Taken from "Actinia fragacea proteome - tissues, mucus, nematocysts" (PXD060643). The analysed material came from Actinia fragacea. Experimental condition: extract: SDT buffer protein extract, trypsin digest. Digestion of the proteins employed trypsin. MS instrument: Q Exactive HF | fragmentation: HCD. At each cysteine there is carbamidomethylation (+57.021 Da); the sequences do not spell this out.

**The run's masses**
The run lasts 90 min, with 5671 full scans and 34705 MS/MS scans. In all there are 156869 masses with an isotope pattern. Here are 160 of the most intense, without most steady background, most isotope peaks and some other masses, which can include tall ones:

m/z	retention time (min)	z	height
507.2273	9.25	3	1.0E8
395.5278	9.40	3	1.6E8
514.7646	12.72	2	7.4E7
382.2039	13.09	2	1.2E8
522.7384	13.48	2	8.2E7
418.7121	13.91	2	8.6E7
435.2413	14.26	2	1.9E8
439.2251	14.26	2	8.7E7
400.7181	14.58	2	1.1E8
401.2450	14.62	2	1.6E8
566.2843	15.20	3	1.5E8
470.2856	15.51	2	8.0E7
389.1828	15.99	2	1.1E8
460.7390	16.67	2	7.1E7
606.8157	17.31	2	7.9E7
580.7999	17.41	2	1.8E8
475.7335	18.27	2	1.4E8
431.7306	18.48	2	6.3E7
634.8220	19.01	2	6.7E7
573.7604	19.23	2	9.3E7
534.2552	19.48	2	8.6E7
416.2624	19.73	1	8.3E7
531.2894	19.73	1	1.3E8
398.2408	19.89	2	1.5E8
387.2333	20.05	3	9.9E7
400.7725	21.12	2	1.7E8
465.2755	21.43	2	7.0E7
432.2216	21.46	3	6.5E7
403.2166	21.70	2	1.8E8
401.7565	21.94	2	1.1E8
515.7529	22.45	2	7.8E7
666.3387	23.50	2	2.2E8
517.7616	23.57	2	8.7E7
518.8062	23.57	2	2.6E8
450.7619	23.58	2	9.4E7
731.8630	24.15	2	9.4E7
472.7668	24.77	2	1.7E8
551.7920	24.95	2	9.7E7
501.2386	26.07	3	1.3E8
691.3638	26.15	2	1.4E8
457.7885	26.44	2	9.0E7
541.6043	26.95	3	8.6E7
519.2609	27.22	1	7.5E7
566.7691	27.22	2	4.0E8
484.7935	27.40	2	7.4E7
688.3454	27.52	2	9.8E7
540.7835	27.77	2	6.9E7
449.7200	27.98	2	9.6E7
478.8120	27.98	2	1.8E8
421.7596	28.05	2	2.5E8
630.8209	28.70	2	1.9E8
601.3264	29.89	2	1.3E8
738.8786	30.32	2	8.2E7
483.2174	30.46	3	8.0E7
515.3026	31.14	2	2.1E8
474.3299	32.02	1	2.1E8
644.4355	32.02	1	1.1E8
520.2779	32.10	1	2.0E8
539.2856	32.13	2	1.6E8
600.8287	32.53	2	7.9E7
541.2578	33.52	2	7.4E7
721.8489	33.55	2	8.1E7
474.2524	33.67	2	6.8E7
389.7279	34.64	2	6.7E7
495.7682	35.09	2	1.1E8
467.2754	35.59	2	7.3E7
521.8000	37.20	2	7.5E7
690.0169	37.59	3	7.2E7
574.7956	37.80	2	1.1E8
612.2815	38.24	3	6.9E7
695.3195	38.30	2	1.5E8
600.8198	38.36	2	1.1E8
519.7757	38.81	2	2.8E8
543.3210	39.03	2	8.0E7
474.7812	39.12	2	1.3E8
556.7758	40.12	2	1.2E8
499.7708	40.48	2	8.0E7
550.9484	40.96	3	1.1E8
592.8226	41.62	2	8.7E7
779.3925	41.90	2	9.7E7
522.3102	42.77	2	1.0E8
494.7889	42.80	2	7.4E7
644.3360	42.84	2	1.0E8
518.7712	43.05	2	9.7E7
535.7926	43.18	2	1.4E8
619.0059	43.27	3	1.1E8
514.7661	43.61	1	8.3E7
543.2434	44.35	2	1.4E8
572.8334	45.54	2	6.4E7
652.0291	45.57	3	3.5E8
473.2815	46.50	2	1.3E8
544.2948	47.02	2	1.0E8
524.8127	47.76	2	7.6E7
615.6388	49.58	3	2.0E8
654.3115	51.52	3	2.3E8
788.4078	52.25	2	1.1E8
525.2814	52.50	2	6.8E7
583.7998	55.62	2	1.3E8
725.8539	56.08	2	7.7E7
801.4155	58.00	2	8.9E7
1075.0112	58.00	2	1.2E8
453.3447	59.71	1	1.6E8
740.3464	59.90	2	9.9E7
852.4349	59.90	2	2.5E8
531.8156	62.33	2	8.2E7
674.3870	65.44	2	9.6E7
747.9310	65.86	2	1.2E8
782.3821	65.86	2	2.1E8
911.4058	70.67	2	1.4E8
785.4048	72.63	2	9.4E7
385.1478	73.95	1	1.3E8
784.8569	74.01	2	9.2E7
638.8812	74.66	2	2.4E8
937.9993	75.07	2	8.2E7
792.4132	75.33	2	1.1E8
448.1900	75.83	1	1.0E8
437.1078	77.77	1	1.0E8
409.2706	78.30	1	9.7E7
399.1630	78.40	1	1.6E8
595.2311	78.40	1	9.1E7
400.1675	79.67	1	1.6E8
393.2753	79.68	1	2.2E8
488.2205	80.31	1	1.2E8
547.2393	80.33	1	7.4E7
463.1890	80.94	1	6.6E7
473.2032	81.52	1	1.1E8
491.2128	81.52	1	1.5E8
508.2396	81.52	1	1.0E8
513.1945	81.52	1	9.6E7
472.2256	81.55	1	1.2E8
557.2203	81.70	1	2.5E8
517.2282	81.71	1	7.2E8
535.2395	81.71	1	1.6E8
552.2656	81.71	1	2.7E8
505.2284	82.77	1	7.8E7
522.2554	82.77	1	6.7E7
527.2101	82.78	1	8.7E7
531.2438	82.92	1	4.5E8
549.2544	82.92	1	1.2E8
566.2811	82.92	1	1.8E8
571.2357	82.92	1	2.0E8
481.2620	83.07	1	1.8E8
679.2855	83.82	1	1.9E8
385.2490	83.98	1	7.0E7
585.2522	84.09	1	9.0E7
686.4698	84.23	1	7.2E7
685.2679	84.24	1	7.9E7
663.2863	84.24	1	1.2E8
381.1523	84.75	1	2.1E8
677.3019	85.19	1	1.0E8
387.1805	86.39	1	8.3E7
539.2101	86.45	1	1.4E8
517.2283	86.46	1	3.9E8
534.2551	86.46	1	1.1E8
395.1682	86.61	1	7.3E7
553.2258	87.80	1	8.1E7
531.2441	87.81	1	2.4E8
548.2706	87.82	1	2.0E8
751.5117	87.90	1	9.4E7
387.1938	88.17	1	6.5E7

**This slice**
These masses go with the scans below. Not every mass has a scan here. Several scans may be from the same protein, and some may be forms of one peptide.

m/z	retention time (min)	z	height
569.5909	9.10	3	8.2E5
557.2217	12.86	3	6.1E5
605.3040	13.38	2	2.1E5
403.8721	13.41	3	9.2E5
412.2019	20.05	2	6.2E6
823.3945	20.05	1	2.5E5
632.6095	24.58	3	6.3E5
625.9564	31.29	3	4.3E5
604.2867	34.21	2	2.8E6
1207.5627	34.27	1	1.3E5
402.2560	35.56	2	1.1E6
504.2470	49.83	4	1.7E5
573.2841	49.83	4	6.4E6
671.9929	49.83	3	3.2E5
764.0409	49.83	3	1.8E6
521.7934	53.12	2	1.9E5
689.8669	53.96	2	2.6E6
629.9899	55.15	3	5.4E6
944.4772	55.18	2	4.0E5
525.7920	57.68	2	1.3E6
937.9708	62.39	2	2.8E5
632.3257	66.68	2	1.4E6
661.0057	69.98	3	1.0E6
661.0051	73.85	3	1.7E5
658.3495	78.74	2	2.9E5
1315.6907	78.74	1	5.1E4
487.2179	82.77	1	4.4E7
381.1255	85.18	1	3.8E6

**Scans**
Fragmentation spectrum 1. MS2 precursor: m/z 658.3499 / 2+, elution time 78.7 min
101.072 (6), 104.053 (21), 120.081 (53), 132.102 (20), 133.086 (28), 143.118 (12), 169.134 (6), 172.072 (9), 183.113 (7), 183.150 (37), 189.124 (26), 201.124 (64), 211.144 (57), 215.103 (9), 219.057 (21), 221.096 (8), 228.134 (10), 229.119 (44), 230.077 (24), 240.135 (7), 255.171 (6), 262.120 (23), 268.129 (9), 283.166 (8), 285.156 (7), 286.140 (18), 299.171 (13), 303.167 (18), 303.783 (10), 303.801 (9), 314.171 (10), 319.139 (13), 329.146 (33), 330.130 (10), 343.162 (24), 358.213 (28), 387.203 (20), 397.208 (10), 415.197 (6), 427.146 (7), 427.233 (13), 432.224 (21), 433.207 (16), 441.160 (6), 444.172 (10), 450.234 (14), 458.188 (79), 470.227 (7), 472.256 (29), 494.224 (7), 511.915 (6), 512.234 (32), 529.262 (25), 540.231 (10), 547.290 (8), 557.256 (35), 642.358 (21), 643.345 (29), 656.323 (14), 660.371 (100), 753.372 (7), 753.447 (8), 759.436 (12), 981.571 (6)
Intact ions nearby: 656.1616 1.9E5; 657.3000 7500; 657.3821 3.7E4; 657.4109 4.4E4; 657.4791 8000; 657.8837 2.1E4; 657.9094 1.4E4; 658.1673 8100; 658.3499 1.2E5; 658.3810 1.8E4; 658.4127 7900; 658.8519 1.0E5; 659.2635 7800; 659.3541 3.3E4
Assignments:
- imm F, 120.081
- y(1), 132.102
- int(NG), 172.072
- int(PL-CO), 183.150
- y(2), 189.124
- a(2), 201.124
- int(PL), 211.144
- int(DV), 215.103
- int(LN), 228.134
- b(2), 229.119
- int(ND), 230.077
- int(FN), 262.120
- y(3)-H2O, 285.156
- y(3)-NH3, 286.140
- y(3), 303.167
- int(DVV), 314.171
- int(FNG), 319.139
- int(NDV), 329.146
- b(3), 343.162
- int(PLF), 358.213
- y(4)-H2O, 432.224
- y(4)-NH3, 433.207
- b(4)-NH3, 441.160
- y(4), 450.234
- b(4), 458.188
- int(PLFN), 472.256
- a(5), 529.262
- b(5)-NH3, 540.231
- b(5), 557.256
- y(6)-NH3, 643.345
- b(6), 656.323
- y(6), 660.371
- b(7), 753.372
- y(7), 759.436
Proposed sequence: DLNDVVPLFNGL, probability 99%
Source protein: Uncharacterized protein LOC116307658 (LOC116307658, A0A6P8J2H8, Actinia tenebrosa)

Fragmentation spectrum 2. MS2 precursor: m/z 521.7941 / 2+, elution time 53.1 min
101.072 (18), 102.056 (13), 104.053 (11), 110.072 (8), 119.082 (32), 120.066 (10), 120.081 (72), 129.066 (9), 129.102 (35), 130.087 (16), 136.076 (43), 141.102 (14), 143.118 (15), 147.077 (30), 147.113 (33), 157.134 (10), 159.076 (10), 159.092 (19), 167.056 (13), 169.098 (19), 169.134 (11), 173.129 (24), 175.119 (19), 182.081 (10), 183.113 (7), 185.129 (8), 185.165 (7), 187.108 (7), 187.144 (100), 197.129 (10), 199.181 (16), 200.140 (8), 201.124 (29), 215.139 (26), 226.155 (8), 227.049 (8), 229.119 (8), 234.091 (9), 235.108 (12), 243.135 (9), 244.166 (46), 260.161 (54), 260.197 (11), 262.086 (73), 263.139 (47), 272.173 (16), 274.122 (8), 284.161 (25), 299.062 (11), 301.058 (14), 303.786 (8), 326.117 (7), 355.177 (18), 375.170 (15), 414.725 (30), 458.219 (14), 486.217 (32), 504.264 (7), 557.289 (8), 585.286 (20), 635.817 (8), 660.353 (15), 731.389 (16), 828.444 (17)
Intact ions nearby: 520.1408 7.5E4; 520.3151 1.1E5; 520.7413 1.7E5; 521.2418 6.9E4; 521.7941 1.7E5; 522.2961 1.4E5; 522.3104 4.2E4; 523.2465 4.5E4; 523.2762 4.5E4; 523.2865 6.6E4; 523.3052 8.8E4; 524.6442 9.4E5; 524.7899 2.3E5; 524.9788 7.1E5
Assignments:
- imm M, 104.053
- y(1)-H2O, 129.102
- y(1)-NH3, 130.087
- y(1), 147.113
- imm W, 159.092
- a(2), 187.144
- b(2)-H2O, 197.129
- b(2), 215.139
- y(2)-H2O, 226.155
- y(2), 244.166
- int(PAW), 355.177
- y(7)++, 414.725
- int(PAWM), 486.217
- int(PAWMV), 585.286
- y(5), 660.353
- y(6), 731.389
- y(7), 828.444
Proposed sequence: TLPAWMVPK, probability 99%
Source protein: Aprataxin and PNK-like factor (LOC116299363, A0A6P8IDZ6, Actinia tenebrosa)

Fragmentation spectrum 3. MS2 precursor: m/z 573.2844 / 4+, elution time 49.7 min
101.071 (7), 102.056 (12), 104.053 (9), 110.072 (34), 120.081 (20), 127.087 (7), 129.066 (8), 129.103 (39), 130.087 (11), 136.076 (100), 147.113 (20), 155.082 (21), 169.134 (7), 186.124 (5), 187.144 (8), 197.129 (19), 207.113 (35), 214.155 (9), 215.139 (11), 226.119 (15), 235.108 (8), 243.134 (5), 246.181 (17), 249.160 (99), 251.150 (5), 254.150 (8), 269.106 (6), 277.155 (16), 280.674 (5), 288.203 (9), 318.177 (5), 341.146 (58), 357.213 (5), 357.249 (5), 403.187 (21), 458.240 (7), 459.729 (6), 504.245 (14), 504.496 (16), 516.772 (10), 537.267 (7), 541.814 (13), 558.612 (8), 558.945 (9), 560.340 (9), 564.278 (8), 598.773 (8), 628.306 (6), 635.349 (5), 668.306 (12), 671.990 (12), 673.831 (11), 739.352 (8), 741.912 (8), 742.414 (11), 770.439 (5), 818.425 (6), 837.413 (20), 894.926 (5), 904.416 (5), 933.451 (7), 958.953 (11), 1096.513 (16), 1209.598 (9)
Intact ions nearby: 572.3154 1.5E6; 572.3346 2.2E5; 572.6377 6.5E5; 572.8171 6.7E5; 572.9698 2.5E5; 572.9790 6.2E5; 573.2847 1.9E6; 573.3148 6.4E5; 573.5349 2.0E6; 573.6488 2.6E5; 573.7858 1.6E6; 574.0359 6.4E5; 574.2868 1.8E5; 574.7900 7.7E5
Assignments:
- int(GA-CO), 101.071
- imm E, 102.056
- imm M, 104.053
- imm H, 110.072
- int(PG-CO), 127.087
- int(GA), 129.066
- y(1)-H2O, 129.103
- y(1)-NH3, 130.087
- imm Y, 136.076
- y(1), 147.113
- int(PG), 155.082
- int(PV-CO), 169.134
- int(GK), 186.124
- int(PV), 197.129
- int(PGA), 226.119
- y(2), 246.181
- a(2), 249.160
- int(HL), 251.150
- int(MH), 269.106
- b(2), 277.155
- y(5)++, 280.674
- int(PGAD), 341.146
- y(3)-H2O, 357.213
- y(18)++++, 504.245
- y(18)++++ isotope, 504.496
- int(PGADPV), 537.267
- y(14)+++, 558.612
- y(14)+++ isotope, 558.945
- y(5), 560.340
- y(18)+++, 671.990
- y(11)++, 673.831
- y(12)++, 739.352
- y(7), 818.425
- y(14)++, 837.413
- y(15)++, 894.926
- y(8), 933.451
- y(17)++, 958.953
- y(9), 1096.513
- y(10), 1209.598
Proposed sequence: YIPGADPVMHLYDEEGKEVK, probability 99%
Source protein: Glutamic acid-rich protein-like (LOC116308865, A0A6P8J654, Actinia tenebrosa)

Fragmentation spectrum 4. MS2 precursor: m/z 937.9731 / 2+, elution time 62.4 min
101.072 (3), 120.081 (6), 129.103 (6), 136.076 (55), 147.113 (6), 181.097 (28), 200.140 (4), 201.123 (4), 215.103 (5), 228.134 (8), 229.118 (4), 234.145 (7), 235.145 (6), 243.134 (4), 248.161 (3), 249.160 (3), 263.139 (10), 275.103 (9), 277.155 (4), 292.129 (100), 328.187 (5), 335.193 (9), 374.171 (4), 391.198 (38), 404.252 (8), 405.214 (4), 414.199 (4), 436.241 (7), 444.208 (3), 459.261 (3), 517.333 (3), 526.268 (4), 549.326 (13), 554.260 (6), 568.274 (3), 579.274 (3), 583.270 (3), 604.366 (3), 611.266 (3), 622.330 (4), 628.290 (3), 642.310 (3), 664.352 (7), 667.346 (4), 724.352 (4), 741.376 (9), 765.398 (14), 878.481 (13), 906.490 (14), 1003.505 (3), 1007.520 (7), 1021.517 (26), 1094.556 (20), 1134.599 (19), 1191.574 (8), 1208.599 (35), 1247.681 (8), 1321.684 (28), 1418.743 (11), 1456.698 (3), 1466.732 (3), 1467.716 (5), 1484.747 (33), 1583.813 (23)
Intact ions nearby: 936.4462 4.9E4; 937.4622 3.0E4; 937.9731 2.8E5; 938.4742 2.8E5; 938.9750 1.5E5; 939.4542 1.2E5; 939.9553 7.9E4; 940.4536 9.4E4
Assignments:
- imm Q, 101.072
- y(1)-H2O, 129.103
- imm Y, 136.076
- y(1), 147.113
- int(QV-CO), 200.140
- int(DL-CO), 201.123
- int(QV), 228.134
- int(DL), 229.118
- int(VY-CO), 235.145
- int(EL), 243.134
- y(2), 248.161
- int(YL-CO), 249.160
- int(VY), 263.139
- b(2)-NH3, 275.103
- int(YL), 277.155
- b(2), 292.129
- y(3), 335.193
- b(3)-NH3, 374.171
- b(3), 391.198
- y(4), 436.241
- int(LNSE), 444.208
- a(4), 526.268
- y(5), 549.326
- b(4), 554.260
- y(6), 664.352
- b(5), 667.346
- y(7), 765.398
- y(8), 878.481
- y(9), 1007.520
- y(10), 1094.556
- y(11)-NH3, 1191.574
- y(11), 1208.599
- y(12), 1321.684
- y(13)-H2O, 1466.732
- y(13)-NH3, 1467.716
- y(13), 1484.747
- y(14), 1583.813
Proposed sequence: YQVYLNSELTDLTSTK, probability 99%
Source protein: Cytokine receptor-like factor 3 (LOC116299316, A0A6P8I5H9, Actinia tenebrosa)

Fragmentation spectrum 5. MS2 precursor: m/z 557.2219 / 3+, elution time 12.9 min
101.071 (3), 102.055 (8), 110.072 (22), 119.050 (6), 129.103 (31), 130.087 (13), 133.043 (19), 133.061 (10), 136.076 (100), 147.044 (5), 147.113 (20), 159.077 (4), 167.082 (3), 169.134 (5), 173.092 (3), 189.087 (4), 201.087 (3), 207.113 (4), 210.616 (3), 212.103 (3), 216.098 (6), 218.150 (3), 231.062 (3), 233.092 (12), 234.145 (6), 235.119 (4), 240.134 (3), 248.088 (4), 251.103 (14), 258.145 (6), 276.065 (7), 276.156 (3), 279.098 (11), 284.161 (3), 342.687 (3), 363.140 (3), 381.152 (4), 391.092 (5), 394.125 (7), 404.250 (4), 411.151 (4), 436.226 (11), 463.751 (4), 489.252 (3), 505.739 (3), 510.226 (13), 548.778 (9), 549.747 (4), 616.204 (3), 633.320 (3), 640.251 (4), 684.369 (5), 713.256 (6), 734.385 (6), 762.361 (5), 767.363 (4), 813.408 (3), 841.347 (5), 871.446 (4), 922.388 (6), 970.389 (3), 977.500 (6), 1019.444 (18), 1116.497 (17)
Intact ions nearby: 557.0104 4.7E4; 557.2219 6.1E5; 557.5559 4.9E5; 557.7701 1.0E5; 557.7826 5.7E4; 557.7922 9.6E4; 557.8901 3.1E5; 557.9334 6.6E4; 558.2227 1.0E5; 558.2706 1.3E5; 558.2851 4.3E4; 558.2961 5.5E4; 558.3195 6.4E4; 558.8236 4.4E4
Assignments:
- imm E, 102.055
- y(1)-H2O, 129.103
- y(1)-NH3, 130.087
- imm C(cam), 133.043
- imm Y, 136.076
- y(1), 147.113
- int(DD), 231.062
- a(2), 251.103
- y(2)-H2O, 258.145
- int(DC), 276.065
- y(2), 276.156
- b(2), 279.098
- int(DDC), 391.092
- b(3), 394.125
- y(3), 404.250
- y(8)++, 510.226
- y(9)-H2O++, 549.747
- int(PCEND), 616.204
- y(5), 633.320
- int(PPCEND), 713.256
- y(6), 762.361
- y(7), 922.388
- y(8), 1019.444
- y(9), 1116.497
Proposed sequence: YDDCPPCENDKEK, probability 99%
Source protein: Uncharacterized protein LOC116307658 (LOC116307658, A0A6P8J2H8, Actinia tenebrosa)

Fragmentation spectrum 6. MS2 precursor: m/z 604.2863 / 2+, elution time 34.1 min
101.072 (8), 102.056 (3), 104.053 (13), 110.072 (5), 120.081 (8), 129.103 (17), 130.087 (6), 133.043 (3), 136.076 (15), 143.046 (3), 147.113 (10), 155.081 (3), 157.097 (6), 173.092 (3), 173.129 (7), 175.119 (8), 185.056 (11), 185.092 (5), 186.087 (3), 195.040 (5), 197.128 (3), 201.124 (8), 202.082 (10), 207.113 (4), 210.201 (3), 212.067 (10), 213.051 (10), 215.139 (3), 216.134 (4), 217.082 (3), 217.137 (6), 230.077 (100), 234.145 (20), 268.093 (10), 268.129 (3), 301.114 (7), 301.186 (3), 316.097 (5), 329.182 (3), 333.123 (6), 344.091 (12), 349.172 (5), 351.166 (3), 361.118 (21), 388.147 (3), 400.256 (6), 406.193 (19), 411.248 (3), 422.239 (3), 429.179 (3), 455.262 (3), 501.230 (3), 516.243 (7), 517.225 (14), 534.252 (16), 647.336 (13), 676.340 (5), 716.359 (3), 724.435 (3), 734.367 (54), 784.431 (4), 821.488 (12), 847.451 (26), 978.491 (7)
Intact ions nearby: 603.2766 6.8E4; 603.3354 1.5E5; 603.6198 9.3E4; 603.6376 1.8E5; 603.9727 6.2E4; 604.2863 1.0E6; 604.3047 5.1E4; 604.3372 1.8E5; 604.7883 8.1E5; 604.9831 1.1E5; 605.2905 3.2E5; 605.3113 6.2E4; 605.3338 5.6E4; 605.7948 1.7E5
Assignments:
- imm Q, 101.072
- imm M, 104.053
- y(1)-H2O, 129.103
- y(1)-NH3, 130.087
- y(1), 147.113
- int(LS-CO), 173.129
- int(QG), 186.087
- int(LS), 201.124
- a(2), 202.082
- b(2)-H2O, 212.067
- b(2)-NH3, 213.051
- y(2)-H2O, 216.134
- b(2), 230.077
- y(2), 234.145
- int(QGD), 301.114
- int(SIQ), 329.182
- a(3), 333.123
- b(3)-NH3, 344.091
- y(3), 349.172
- b(3), 361.118
- int(QGDS), 388.147
- y(4), 406.193
- y(5)-H2O, 516.243
- y(5)-NH3, 517.225
- y(5), 534.252
- y(6), 647.336
- y(7)-H2O, 716.359
- y(7), 734.367
- y(8), 847.451
- y(9), 978.491
Proposed sequence: DNMLSIQGDSK, probability 99%
Source protein: Uncharacterized protein LOC116307658 (LOC116307658, A0A6P8J2H8, Actinia tenebrosa)

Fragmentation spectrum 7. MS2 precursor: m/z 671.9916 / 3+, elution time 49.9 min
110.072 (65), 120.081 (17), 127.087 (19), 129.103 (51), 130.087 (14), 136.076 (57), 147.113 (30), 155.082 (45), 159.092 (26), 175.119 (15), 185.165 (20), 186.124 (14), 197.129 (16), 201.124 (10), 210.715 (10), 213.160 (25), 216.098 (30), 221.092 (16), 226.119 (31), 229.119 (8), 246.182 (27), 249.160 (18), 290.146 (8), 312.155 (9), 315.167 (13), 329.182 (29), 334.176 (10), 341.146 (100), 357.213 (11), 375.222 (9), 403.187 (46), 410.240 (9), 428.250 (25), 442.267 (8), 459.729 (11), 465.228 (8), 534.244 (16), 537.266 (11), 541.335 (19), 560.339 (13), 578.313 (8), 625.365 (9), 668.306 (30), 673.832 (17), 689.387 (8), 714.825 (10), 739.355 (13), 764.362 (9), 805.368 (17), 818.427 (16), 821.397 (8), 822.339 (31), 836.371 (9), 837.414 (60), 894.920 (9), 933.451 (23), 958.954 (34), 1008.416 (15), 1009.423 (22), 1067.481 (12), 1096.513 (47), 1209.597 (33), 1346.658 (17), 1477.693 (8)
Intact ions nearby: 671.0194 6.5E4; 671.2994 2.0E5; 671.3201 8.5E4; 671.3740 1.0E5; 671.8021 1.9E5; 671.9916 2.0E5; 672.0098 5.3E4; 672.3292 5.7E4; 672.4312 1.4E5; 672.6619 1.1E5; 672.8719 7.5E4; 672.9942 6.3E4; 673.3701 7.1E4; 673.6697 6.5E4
Compared with scan 3, the neutral mass is about 276.16 Da lighter. The two peak together, so the shorter may have broken off the longer in the ion source. Recurring here: scan 3's y(8), y(9), y(10), y(11)++, y(12)++, y(14)++, y(15)++ and y(17)++.
Assignments:
- imm H, 110.072
- a(2), 127.087
- y(1)-H2O, 129.103
- y(1)-NH3, 130.087
- imm Y, 136.076
- y(1), 147.113
- b(2), 155.082
- int(GK), 186.124
- int(PV), 197.129
- int(EV-CO), 201.124
- b(3), 226.119
- int(EV), 229.119
- y(2), 246.182
- int(DPV), 312.155
- int(EGK), 315.167
- b(4), 341.146
- y(3)-H2O, 357.213
- y(3), 375.222
- b(8)++, 403.187
- b(9)++, 459.729
- int(PVMH), 465.228
- b(6), 537.266
- y(5), 560.339
- int(PVMHL), 578.313
- b(7), 668.306
- y(11)++, 673.832
- y(6), 689.387
- y(12)++, 739.355
- b(8), 805.368
- y(7), 818.427
- y(14)++, 837.414
- y(15)++, 894.920
- y(8), 933.451
- y(17)++, 958.954
- y(9), 1096.513
- y(10), 1209.597
- y(11), 1346.658
- y(12), 1477.693
Proposed sequence: PGADPVMHLYDEEGKEVK, probability 99%
Source protein: Glutamic acid-rich protein-like (LOC116308865, A0A6P8J654, Actinia tenebrosa)

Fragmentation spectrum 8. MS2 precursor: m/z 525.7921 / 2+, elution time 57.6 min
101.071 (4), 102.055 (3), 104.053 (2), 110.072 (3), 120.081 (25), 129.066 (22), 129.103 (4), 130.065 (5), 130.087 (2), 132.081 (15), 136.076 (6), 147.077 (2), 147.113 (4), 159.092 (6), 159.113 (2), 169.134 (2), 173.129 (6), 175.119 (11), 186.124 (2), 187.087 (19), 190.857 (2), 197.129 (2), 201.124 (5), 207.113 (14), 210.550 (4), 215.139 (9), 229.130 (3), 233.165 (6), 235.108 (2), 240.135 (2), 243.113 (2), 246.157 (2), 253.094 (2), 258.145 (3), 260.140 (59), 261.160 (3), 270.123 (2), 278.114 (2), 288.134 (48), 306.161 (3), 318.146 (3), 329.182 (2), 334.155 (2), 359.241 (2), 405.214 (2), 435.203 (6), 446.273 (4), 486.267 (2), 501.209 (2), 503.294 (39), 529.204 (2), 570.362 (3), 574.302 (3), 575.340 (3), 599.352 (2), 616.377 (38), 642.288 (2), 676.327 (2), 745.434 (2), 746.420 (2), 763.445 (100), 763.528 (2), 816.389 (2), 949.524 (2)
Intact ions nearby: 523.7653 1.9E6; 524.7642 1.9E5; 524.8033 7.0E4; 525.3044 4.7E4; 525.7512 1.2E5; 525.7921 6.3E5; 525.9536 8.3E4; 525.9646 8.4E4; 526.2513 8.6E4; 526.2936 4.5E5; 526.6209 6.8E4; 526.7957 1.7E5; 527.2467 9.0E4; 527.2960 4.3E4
Assignments:
- imm F, 120.081
- imm W, 159.092
- int(SI-CO), 173.129
- y(1), 175.119
- int(SI), 201.124
- y(2)-NH3, 229.130
- int(FI-CO), 233.165
- int(IGS-H2O), 240.135
- y(2), 246.157
- int(IGS), 258.145
- a(2), 260.140
- int(FI), 261.160
- b(2)-H2O, 270.123
- b(2), 288.134
- int(WF-CO), 306.161
- int(GSIA), 329.182
- int(WF), 334.155
- y(3), 359.241
- int(FIGS), 405.214
- b(3), 435.203
- y(4), 446.273
- y(5)-NH3, 486.267
- y(5), 503.294
- y(6)-NH3, 599.352
- y(6), 616.377
- y(7)-H2O, 745.434
- y(7)-NH3, 746.420
- y(7), 763.445
- y(8), 949.524
Proposed sequence: TWFIGSIAR, probability 99%
Source protein: Uncharacterized protein LOC116307658 (LOC116307658, A0A6P8J2H8, Actinia tenebrosa)

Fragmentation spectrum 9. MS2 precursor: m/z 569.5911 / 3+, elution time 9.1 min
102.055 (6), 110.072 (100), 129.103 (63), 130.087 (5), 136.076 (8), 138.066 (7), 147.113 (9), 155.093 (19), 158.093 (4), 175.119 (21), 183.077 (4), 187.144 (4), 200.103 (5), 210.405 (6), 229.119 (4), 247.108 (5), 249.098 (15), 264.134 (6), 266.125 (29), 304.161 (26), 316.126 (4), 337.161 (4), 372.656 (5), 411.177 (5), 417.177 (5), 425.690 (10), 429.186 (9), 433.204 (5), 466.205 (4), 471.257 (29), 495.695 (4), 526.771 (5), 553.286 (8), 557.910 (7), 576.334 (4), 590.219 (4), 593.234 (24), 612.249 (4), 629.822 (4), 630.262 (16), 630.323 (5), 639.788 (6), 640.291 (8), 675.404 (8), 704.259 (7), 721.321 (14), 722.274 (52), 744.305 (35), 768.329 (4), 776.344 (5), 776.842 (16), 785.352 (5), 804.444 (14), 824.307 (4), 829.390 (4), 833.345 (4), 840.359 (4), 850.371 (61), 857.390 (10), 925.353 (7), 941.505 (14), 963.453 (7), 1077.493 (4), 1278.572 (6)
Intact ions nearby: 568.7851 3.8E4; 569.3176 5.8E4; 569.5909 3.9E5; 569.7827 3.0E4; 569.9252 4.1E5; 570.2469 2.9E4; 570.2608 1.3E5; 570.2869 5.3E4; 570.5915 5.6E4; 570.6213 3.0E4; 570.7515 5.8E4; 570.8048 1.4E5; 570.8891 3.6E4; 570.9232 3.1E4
Assignments: none
Proposed sequence: unidentified

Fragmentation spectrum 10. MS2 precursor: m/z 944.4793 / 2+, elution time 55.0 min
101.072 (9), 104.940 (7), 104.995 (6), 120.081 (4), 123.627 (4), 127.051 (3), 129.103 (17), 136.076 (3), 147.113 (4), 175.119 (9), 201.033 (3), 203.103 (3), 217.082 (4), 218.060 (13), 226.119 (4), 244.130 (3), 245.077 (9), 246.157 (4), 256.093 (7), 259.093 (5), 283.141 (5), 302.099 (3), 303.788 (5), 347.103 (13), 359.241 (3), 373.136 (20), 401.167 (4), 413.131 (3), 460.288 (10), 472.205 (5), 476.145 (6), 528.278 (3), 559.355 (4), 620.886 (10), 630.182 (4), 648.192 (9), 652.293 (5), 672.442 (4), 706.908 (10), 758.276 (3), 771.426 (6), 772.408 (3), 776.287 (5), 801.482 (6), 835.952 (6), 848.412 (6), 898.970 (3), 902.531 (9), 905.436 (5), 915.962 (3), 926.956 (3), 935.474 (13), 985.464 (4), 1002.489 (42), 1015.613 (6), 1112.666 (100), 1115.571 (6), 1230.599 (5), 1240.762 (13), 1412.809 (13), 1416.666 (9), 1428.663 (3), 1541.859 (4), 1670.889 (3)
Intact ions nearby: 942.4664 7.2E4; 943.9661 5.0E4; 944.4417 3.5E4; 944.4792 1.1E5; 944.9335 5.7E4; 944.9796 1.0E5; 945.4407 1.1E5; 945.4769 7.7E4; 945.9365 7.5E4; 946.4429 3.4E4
Assignments:
- y(1), 175.119
- b(2), 218.060
- int(DK), 244.130
- y(2), 246.157
- int(EE), 259.093
- int(EGD), 302.099
- b(3), 347.103
- y(3), 359.241
- y(4), 460.288
- b(4), 476.145
- y(5), 559.355
- y(11)++, 620.886
- b(6)-H2O, 630.182
- b(6), 648.192
- y(6), 672.442
- y(13)++, 706.908
- b(7)-H2O, 758.276
- y(14)++, 771.426
- b(7), 776.287
- y(7), 801.482
- y(15)++, 835.952
- b(16)-H2O++, 848.412
- y(8), 902.531
- y(16)++, 915.962
- precursor-H2O++, 935.474
- y(9), 1015.613
- y(10), 1112.666
- y(11), 1240.762
- y(13), 1412.809
- b(13), 1428.663
- y(14), 1541.859
- y(15), 1670.889
Proposed sequence: GCEEGDKPLTELVTLAR, probability 99%
Source protein: Uncharacterized protein LOC116307658 (LOC116307658, A0A6P8J2H8, Actinia tenebrosa)

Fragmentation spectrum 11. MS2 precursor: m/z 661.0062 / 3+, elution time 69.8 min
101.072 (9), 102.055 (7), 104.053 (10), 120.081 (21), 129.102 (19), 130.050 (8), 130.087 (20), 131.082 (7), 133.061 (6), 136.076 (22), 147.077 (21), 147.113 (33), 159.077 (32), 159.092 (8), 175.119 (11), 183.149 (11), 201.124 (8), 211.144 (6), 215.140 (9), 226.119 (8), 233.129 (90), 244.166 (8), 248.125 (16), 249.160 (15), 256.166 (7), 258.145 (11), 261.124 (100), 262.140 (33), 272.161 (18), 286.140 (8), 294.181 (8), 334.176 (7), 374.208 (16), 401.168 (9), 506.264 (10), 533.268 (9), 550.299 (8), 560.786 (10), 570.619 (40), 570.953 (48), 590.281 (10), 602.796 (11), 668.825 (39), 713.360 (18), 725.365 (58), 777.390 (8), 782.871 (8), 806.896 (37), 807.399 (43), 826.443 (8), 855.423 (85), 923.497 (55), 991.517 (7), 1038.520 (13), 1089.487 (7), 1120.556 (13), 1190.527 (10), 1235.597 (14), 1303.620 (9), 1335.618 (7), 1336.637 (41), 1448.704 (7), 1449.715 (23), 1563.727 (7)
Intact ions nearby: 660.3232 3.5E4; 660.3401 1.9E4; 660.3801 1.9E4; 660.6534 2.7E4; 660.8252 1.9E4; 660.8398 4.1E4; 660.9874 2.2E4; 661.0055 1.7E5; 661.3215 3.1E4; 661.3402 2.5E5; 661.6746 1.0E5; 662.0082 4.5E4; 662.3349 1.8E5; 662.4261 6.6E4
Assignments:
- imm E, 102.055
- imm M, 104.053
- y(1)-H2O, 129.102
- y(1)-NH3, 130.087
- a(2), 131.082
- imm Y, 136.076
- y(1), 147.113
- b(2), 159.077
- int(IP-CO), 183.149
- int(IP), 211.144
- int(IT), 215.140
- int(PY-CO), 233.129
- a(3), 244.166
- int(PY), 261.124
- y(2), 262.140
- b(3), 272.161
- int(IPY), 374.208
- y(4), 506.264
- y(9)++, 560.786
- y(14)+++, 570.619
- y(14)+++ isotope, 570.953
- int(PYITD), 590.281
- y(11)++, 668.825
- y(12)++, 725.365
- y(6), 777.390
- y(13)++, 806.896
- y(13)++ isotope, 807.399
- y(14)++, 855.423
- y(8), 991.517
- y(9), 1120.556
- y(10), 1235.597
- y(11), 1336.637
- y(12), 1449.715
Proposed sequence: TGIPYITDETIRDMIDK, probability 99%
Source protein: Uncharacterized protein LOC116307658 (LOC116307658, A0A6P8J2H8, Actinia tenebrosa)

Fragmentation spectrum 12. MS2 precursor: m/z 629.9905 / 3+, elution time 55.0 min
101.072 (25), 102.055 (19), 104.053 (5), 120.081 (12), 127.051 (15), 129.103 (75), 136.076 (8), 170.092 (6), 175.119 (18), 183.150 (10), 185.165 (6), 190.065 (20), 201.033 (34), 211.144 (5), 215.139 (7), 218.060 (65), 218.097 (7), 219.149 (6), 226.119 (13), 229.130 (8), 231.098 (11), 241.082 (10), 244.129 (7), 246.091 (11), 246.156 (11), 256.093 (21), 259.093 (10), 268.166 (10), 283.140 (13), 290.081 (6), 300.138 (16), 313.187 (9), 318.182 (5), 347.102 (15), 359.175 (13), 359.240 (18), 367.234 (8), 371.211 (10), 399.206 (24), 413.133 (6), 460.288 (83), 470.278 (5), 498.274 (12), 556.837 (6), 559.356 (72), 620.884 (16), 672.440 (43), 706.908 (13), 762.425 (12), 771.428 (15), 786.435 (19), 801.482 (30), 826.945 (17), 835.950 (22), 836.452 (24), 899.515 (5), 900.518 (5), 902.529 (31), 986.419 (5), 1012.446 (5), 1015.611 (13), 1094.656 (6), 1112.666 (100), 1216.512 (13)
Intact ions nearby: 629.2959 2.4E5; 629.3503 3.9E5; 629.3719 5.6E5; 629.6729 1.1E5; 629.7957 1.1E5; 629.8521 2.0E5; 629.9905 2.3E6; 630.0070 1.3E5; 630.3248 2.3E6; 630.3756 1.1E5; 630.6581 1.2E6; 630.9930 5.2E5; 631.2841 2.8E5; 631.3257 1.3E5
Same neutral mass as scan 10, at another charge and at about the same time. Recurring here: that scan's y(7), y(8), y(9), y(10), y(11)++, y(13)++, y(14)++ and y(15)++.
Assignments:
- imm E, 102.055
- y(1), 175.119
- int(PL-CO), 183.150
- a(2), 190.065
- int(PL), 211.144
- int(LT), 215.139
- b(2), 218.060
- y(2)-NH3, 229.130
- int(TE), 231.098
- int(EE-H2O), 241.082
- int(DK), 244.129
- y(2), 246.156
- int(EE), 259.093
- int(CE), 290.081
- b(3), 347.102
- y(3), 359.240
- y(4), 460.288
- y(10)++, 556.837
- y(5), 559.356
- y(11)++, 620.884
- y(6), 672.440
- y(13)++, 706.908
- y(14)-H2O++, 762.425
- y(14)++, 771.428
- y(7), 801.482
- y(15)-H2O++, 826.945
- y(15)++, 835.950
- y(15)++ isotope, 836.452
- y(8), 902.529
- b(9), 986.419
- y(9), 1015.611
- y(10)-H2O, 1094.656
- y(10), 1112.666
- b(11), 1216.512
Proposed sequence: GCEEGDKPLTELVTLAR, probability 99%
Source protein: Uncharacterized protein LOC116307658 (LOC116307658, A0A6P8J2H8, Actinia tenebrosa)

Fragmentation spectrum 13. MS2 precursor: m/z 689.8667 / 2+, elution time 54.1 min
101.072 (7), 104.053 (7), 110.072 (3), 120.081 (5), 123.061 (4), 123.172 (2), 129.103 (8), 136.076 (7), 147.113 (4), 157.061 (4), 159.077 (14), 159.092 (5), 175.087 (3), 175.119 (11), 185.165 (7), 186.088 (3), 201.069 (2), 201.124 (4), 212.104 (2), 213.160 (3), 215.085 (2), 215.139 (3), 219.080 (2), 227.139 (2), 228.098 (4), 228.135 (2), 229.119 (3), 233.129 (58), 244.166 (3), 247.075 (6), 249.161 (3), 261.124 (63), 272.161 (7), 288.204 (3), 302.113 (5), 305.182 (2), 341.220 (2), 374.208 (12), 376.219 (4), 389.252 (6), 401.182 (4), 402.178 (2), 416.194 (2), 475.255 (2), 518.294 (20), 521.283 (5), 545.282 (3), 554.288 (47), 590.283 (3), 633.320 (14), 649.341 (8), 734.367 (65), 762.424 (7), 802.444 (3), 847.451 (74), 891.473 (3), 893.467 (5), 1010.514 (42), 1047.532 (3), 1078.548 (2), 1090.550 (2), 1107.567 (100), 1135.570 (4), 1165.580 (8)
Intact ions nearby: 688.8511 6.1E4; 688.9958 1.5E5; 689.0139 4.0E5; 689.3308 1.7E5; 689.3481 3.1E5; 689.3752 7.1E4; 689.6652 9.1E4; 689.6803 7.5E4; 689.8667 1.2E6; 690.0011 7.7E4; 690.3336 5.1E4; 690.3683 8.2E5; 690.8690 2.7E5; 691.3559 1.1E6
Against scan 11, the neutral mass is about 602.28 Da lighter. Shared peaks include scan 11's b(2) and b(3). Shifted by that mass, divided by the ion's charge: scan 11's y(10) to 633.320 (y(5) here), y(11) to 734.367 (y(6) here), y(12) to 847.451 (y(7) here), y(14)++ to 554.288 (y(9)++ here).
Assignments:
- imm Y, 136.076
- b(2), 159.077
- y(1), 175.119
- int(IT), 215.139
- int(PY-CO), 233.129
- a(3), 244.166
- int(PY), 261.124
- b(3), 272.161
- y(2), 288.204
- int(IPY), 374.208
- y(3), 389.252
- int(PYIT), 475.255
- y(4), 518.294
- y(9)-H2O++, 545.282
- y(9)++, 554.288
- int(PYITD), 590.283
- y(5), 633.320
- y(6), 734.367
- y(7), 847.451
- y(8), 1010.514
- y(9)-NH3, 1090.550
- y(9), 1107.567
Proposed sequence: TGIPYITDETIR, probability 99%
Source protein: Uncharacterized protein LOC116307658 (LOC116307658, A0A6P8J2H8, Actinia tenebrosa)

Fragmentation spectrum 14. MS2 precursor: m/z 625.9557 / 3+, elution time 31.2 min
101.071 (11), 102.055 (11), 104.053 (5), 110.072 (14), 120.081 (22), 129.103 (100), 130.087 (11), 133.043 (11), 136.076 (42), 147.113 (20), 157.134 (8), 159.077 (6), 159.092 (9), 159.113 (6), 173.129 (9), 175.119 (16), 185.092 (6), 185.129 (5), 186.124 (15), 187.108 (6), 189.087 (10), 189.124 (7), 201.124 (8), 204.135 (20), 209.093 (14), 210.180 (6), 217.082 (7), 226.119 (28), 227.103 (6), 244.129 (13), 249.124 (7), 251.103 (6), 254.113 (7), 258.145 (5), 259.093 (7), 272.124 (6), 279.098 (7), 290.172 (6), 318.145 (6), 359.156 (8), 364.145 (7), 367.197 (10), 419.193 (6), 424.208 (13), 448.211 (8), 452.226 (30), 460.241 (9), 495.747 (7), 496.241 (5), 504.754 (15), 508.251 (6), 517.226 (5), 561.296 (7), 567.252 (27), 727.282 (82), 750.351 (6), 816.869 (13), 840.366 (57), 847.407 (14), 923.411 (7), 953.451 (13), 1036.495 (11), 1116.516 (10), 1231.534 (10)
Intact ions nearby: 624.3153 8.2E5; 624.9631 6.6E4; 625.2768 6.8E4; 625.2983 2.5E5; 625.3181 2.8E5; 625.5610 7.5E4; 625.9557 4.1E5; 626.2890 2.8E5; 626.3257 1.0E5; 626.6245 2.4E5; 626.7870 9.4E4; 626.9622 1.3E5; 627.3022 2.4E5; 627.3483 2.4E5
Assignments: none
Proposed sequence: none found

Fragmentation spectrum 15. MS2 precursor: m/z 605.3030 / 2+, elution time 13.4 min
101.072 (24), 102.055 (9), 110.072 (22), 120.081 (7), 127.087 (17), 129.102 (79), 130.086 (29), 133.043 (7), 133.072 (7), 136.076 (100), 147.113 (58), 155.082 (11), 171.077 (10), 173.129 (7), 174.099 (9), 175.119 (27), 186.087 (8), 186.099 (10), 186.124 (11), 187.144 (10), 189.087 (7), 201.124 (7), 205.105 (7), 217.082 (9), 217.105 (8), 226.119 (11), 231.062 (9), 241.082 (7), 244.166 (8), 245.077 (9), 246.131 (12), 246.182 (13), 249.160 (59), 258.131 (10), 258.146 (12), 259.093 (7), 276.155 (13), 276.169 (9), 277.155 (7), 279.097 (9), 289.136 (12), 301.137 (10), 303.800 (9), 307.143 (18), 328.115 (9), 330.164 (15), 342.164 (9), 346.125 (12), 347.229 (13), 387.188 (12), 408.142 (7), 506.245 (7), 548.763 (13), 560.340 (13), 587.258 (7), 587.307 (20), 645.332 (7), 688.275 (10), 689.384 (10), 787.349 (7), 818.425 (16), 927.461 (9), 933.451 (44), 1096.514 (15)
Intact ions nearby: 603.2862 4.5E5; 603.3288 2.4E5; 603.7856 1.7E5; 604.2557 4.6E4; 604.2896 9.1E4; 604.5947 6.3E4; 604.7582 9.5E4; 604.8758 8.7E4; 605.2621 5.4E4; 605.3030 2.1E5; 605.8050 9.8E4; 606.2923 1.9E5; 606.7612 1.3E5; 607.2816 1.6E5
Compared with scan 7, this peptide measures about 804.36 Da lighter. The peaks in common include scan 7's y(1), y(2), y(5), y(6), y(7), y(8) and y(9).
Assignments:
- imm E, 102.055
- y(1)-H2O, 129.102
- y(1)-NH3, 130.086
- imm Y, 136.076
- y(1), 147.113
- y(2), 246.182
- a(2), 249.160
- b(2), 277.155
- int(YDE), 408.142
- y(9)++, 548.763
- y(5), 560.340
- y(6), 689.384
- y(7), 818.425
- y(8), 933.451
- y(9), 1096.514
Proposed sequence: LYDEEGKEVK, probability 99%
Source protein: Glutamic acid-rich protein-like (LOC116308865, A0A6P8J654, Actinia tenebrosa)

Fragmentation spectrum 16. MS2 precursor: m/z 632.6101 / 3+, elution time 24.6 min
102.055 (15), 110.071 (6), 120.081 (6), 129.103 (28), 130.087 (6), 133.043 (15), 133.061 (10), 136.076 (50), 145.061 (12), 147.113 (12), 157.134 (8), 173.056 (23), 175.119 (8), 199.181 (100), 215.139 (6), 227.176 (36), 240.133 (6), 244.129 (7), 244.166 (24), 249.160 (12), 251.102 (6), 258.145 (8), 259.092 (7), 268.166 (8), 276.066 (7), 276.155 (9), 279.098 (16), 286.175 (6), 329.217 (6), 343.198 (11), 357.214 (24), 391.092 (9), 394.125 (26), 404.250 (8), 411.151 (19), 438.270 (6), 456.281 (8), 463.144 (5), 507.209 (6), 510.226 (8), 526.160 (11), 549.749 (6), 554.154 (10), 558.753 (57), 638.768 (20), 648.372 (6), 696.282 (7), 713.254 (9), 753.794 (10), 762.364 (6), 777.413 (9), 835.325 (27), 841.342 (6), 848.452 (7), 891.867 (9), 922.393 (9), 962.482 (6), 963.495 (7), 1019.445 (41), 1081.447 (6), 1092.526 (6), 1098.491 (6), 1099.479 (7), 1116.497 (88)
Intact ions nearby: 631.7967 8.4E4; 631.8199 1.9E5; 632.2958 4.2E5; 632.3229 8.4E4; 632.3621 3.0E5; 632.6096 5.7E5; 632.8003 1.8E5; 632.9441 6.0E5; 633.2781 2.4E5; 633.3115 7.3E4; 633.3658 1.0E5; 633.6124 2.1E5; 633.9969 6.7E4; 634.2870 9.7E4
Relative to scan 5, this peptide measures about 226.16 Da heavier. Shared peaks include that scan's y(1), y(2), y(3), y(6), y(7), y(8), y(8)++ and y(9).
Assignments:
- imm E, 102.055
- y(1)-H2O, 129.103
- y(1)-NH3, 130.087
- imm C(cam), 133.043
- imm Y, 136.076
- y(1), 147.113
- a(2), 199.181
- b(2), 227.176
- int(DK), 244.129
- int(YD-CO), 251.102
- y(2)-H2O, 258.145
- int(DC), 276.066
- y(2), 276.155
- int(YD), 279.098
- int(DDC), 391.092
- int(YDD), 394.125
- y(3), 404.250
- int(LYDD), 507.209
- y(8)++, 510.226
- y(9)-H2O++, 549.749
- int(YDDC), 554.154
- y(9)++, 558.753
- y(10)++, 638.768
- y(11)++, 696.282
- int(PPCEND), 713.254
- y(12)++, 753.794
- y(6), 762.364
- y(13)++, 835.325
- y(14)++, 891.867
- y(7), 922.393
- y(8), 1019.445
- y(9)-H2O, 1098.491
- y(9)-NH3, 1099.479
- y(9), 1116.497
Proposed sequence: ILYDDCPPCENDKEK, probability 99%
Source protein: Uncharacterized protein LOC116307658 (LOC116307658, A0A6P8J2H8, Actinia tenebrosa)

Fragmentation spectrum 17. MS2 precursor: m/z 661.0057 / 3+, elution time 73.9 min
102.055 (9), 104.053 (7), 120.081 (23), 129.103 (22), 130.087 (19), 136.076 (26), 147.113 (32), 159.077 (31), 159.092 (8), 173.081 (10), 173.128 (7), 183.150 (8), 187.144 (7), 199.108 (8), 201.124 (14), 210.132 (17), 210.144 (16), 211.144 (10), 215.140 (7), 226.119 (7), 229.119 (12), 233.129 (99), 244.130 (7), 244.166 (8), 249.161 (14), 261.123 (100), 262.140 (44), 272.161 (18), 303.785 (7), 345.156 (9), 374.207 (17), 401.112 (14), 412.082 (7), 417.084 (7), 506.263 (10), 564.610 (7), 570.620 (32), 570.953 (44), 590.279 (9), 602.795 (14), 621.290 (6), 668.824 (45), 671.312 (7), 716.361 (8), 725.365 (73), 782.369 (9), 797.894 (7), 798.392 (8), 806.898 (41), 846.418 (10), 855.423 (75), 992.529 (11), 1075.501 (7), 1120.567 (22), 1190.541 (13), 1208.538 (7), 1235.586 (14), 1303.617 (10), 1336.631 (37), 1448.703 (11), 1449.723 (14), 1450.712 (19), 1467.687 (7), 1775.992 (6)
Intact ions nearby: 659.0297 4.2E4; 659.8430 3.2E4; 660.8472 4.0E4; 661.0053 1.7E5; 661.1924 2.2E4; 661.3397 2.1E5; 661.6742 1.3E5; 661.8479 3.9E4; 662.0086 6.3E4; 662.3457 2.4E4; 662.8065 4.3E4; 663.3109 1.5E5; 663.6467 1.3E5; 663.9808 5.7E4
Same precursor as scan 11, but 4 min later. Shared peaks include that scan's y(10), y(11), y(11)++, y(12), y(12)++, y(13)++, y(14)++ and y(14)+++.
Assignments:
- imm E, 102.055
- imm M, 104.053
- y(1)-H2O, 129.103
- y(1)-NH3, 130.087
- imm Y, 136.076
- y(1), 147.113
- b(2), 159.077
- int(IP-CO), 183.150
- int(IT-CO), 187.144
- int(ID-CO), 201.124
- int(IP), 211.144
- int(IT), 215.140
- int(ID), 229.119
- int(PY-CO), 233.129
- y(2)-H2O, 244.130
- a(3), 244.166
- int(PY), 261.123
- y(2), 262.140
- b(3), 272.161
- int(IPY), 374.207
- y(4), 506.263
- y(14)+++, 570.620
- y(14)+++ isotope, 570.953
- int(PYITD), 590.279
- y(5), 621.290
- y(11)++, 668.824
- y(12)-H2O++, 716.361
- y(12)++, 725.365
- y(13)-H2O++, 797.894
- y(13)-NH3++, 798.392
- y(13)++, 806.898
- y(14)-H2O++, 846.418
- y(14)++, 855.423
- y(9), 1120.567
- y(10), 1235.586
- y(11), 1336.631
- y(12), 1449.723
Proposed sequence: TGIPYITDETIRDMIDK, probability 99%
Source protein: Uncharacterized protein LOC116307658 (LOC116307658, A0A6P8J2H8, Actinia tenebrosa)

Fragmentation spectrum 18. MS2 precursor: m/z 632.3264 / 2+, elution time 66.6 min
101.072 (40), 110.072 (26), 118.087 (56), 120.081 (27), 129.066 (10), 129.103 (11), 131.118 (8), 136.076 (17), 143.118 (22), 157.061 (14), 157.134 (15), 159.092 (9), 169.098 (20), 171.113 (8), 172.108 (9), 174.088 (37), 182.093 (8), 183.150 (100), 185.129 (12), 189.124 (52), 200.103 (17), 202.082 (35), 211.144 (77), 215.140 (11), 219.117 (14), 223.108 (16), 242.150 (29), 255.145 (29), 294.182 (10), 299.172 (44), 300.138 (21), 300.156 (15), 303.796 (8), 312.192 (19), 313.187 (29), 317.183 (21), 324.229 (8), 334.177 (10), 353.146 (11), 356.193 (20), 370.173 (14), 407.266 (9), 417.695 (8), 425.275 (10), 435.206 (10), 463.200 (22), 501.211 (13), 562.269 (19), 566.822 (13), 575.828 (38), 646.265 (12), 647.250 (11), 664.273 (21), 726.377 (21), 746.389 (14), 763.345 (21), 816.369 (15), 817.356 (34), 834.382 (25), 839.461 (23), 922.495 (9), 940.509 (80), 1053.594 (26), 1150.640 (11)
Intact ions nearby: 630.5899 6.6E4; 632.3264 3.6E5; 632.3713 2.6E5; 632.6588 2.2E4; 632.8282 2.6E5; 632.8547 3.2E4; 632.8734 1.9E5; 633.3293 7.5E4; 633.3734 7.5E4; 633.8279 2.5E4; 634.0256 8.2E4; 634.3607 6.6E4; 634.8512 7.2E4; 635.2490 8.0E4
Assignments: none
Proposed sequence: unassigned

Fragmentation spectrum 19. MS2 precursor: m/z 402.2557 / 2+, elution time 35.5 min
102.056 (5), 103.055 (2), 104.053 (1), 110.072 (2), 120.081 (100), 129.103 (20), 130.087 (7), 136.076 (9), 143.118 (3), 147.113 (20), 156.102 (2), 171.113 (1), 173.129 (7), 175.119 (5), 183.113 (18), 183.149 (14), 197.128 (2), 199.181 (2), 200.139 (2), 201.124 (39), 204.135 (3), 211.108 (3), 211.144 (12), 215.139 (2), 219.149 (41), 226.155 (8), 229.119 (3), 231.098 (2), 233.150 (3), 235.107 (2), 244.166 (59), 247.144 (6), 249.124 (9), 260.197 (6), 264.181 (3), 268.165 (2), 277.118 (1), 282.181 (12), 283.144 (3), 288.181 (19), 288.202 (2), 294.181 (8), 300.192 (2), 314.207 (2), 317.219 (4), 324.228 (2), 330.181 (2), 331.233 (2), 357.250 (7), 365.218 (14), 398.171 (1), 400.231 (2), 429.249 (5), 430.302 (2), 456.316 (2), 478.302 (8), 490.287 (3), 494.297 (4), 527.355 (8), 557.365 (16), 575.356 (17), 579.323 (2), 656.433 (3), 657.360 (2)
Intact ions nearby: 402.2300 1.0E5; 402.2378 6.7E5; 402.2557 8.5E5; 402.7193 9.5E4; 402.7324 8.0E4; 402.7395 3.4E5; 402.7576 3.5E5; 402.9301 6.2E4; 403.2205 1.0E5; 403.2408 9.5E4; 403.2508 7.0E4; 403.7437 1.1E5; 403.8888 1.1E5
Assignments:
- imm F, 120.081
- y(1)-H2O, 129.103
- y(1)-NH3, 130.087
- y(1), 147.113
- int(VT-CO), 173.129
- int(VT-H2O), 183.113
- int(IP-CO), 183.149
- int(VT), 201.124
- int(IP), 211.144
- a(2), 219.149
- y(2)-H2O, 226.155
- y(2), 244.166
- b(2), 247.144
- int(VTV-H2O), 282.181
- int(VTV), 300.192
- int(TVI), 314.207
- b(3)-H2O, 330.181
- y(3), 357.250
- b(4)-H2O, 429.249
- y(4), 456.316
- y(5), 557.365
- y(6), 656.433
Proposed sequence: FVTVIPK, probability 99%
Source protein: Uncharacterized protein LOC116307658 (LOC116307658, A0A6P8J2H8, Actinia tenebrosa)

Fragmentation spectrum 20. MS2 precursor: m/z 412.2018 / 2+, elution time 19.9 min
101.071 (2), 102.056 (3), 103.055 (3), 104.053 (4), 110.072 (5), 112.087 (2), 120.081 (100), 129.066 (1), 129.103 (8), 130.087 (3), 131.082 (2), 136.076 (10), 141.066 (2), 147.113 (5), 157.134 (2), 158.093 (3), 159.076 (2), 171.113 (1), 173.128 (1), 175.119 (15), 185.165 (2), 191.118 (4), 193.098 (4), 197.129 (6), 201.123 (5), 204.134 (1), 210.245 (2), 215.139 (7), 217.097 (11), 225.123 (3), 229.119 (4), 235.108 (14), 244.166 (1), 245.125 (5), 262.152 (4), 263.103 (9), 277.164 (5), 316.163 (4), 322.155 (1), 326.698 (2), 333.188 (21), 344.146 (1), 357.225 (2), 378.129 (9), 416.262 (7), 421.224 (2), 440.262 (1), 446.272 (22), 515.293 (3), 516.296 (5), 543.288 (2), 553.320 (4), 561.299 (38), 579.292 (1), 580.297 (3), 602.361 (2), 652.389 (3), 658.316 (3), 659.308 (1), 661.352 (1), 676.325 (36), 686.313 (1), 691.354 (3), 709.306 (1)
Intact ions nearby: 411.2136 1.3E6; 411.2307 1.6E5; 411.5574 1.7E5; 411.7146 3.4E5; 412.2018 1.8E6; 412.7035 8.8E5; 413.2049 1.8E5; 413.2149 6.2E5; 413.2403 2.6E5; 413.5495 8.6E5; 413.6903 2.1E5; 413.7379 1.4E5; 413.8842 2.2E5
Assignments:
- imm R-NH3, 112.087
- imm F, 120.081
- int(AS-CO), 131.082
- int(AS-H2O), 141.066
- y(1)-NH3, 158.093
- int(AS), 159.076
- y(1), 175.119
- int(DI-CO), 201.123
- int(DI), 229.119
- a(2), 235.108
- y(2)-NH3, 245.125
- y(2), 262.152
- b(2), 263.103
- y(3)-NH3, 316.163
- y(3), 333.188
- int(DDI), 344.146
- b(3), 378.129
- y(4), 446.272
- y(5)-H2O, 543.288
- y(5), 561.299
- y(6)-H2O, 658.316
- y(6), 676.325
Proposed sequence: FDDIASR, probability 99%
Source protein: Uncharacterized protein LOC116307658 (LOC116307658, A0A6P8J2H8, Actinia tenebrosa)

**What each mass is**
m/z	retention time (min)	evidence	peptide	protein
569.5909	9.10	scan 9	unlabelled	-
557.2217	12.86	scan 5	YDDCPPCENDKEK	Uncharacterized protein LOC116307658 (A0A6P8J2H8)
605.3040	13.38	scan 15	LYDEEGKEVK	Glutamic acid-rich protein-like (A0A6P8J654)
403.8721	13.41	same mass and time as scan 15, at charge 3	LYDEEGKEVK	Glutamic acid-rich protein-like (A0A6P8J654)
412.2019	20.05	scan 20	FDDIASR	Uncharacterized protein LOC116307658 (A0A6P8J2H8)
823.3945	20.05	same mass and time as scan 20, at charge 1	FDDIASR	Uncharacterized protein LOC116307658 (A0A6P8J2H8)
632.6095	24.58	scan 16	ILYDDCPPCENDKEK	Uncharacterized protein LOC116307658 (A0A6P8J2H8)
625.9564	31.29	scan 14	unlabelled	-
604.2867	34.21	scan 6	DNMLSIQGDSK	Uncharacterized protein LOC116307658 (A0A6P8J2H8)
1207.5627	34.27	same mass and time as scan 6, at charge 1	DNMLSIQGDSK	Uncharacterized protein LOC116307658 (A0A6P8J2H8)
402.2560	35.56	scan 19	FVTVIPK	Uncharacterized protein LOC116307658 (A0A6P8J2H8)
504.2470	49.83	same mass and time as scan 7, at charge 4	PGADPVMHLYDEEGKEVK	Glutamic acid-rich protein-like (A0A6P8J654)
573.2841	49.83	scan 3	YIPGADPVMHLYDEEGKEVK	Glutamic acid-rich protein-like (A0A6P8J654)
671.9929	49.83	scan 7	PGADPVMHLYDEEGKEVK	Glutamic acid-rich protein-like (A0A6P8J654)
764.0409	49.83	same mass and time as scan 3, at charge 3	YIPGADPVMHLYDEEGKEVK	Glutamic acid-rich protein-like (A0A6P8J654)
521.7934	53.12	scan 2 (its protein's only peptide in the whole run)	TLPAWMVPK	Aprataxin and PNK-like factor (A0A6P8IDZ6) (rests on one peptide)
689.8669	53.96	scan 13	TGIPYITDETIR	Uncharacterized protein LOC116307658 (A0A6P8J2H8)
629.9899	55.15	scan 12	GCEEGDKPLTELVTLAR	Uncharacterized protein LOC116307658 (A0A6P8J2H8)
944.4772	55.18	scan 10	GCEEGDKPLTELVTLAR	Uncharacterized protein LOC116307658 (A0A6P8J2H8)
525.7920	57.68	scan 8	TWFIGSIAR	Uncharacterized protein LOC116307658 (A0A6P8J2H8)
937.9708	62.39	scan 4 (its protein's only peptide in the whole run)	YQVYLNSELTDLTSTK	Cytokine receptor-like factor 3 (A0A6P8I5H9) (rests on one peptide)
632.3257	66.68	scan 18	unlabelled	-
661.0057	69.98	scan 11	TGIPYITDETIRDMIDK	Uncharacterized protein LOC116307658 (A0A6P8J2H8)
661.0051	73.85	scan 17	TGIPYITDETIRDMIDK	Uncharacterized protein LOC116307658 (A0A6P8J2H8)
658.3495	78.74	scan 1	DLNDVVPLFNGL	Uncharacterized protein LOC116307658 (A0A6P8J2H8)
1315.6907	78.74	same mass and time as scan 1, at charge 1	DLNDVVPLFNGL	Uncharacterized protein LOC116307658 (A0A6P8J2H8)
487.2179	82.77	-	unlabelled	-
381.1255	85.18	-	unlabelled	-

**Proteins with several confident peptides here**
- Scans 1, 5, 6, 8, 10, 11, 12, 13, 16, 17, 19 and 20: 10 peptides of Uncharacterized protein LOC116307658 (LOC116307658, A0A6P8J2H8, Actinia tenebrosa). These scans cover residues 221-227, 390-400, 421-432, 450-475, 489-505, 537-543 and 556-570 of its 613 residues.
- Scans 3, 7 and 15: 3 peptides of Glutamic acid-rich protein-like (LOC116308865, A0A6P8J654, Actinia tenebrosa). These scans cover residues 56-75 of its 157 residues.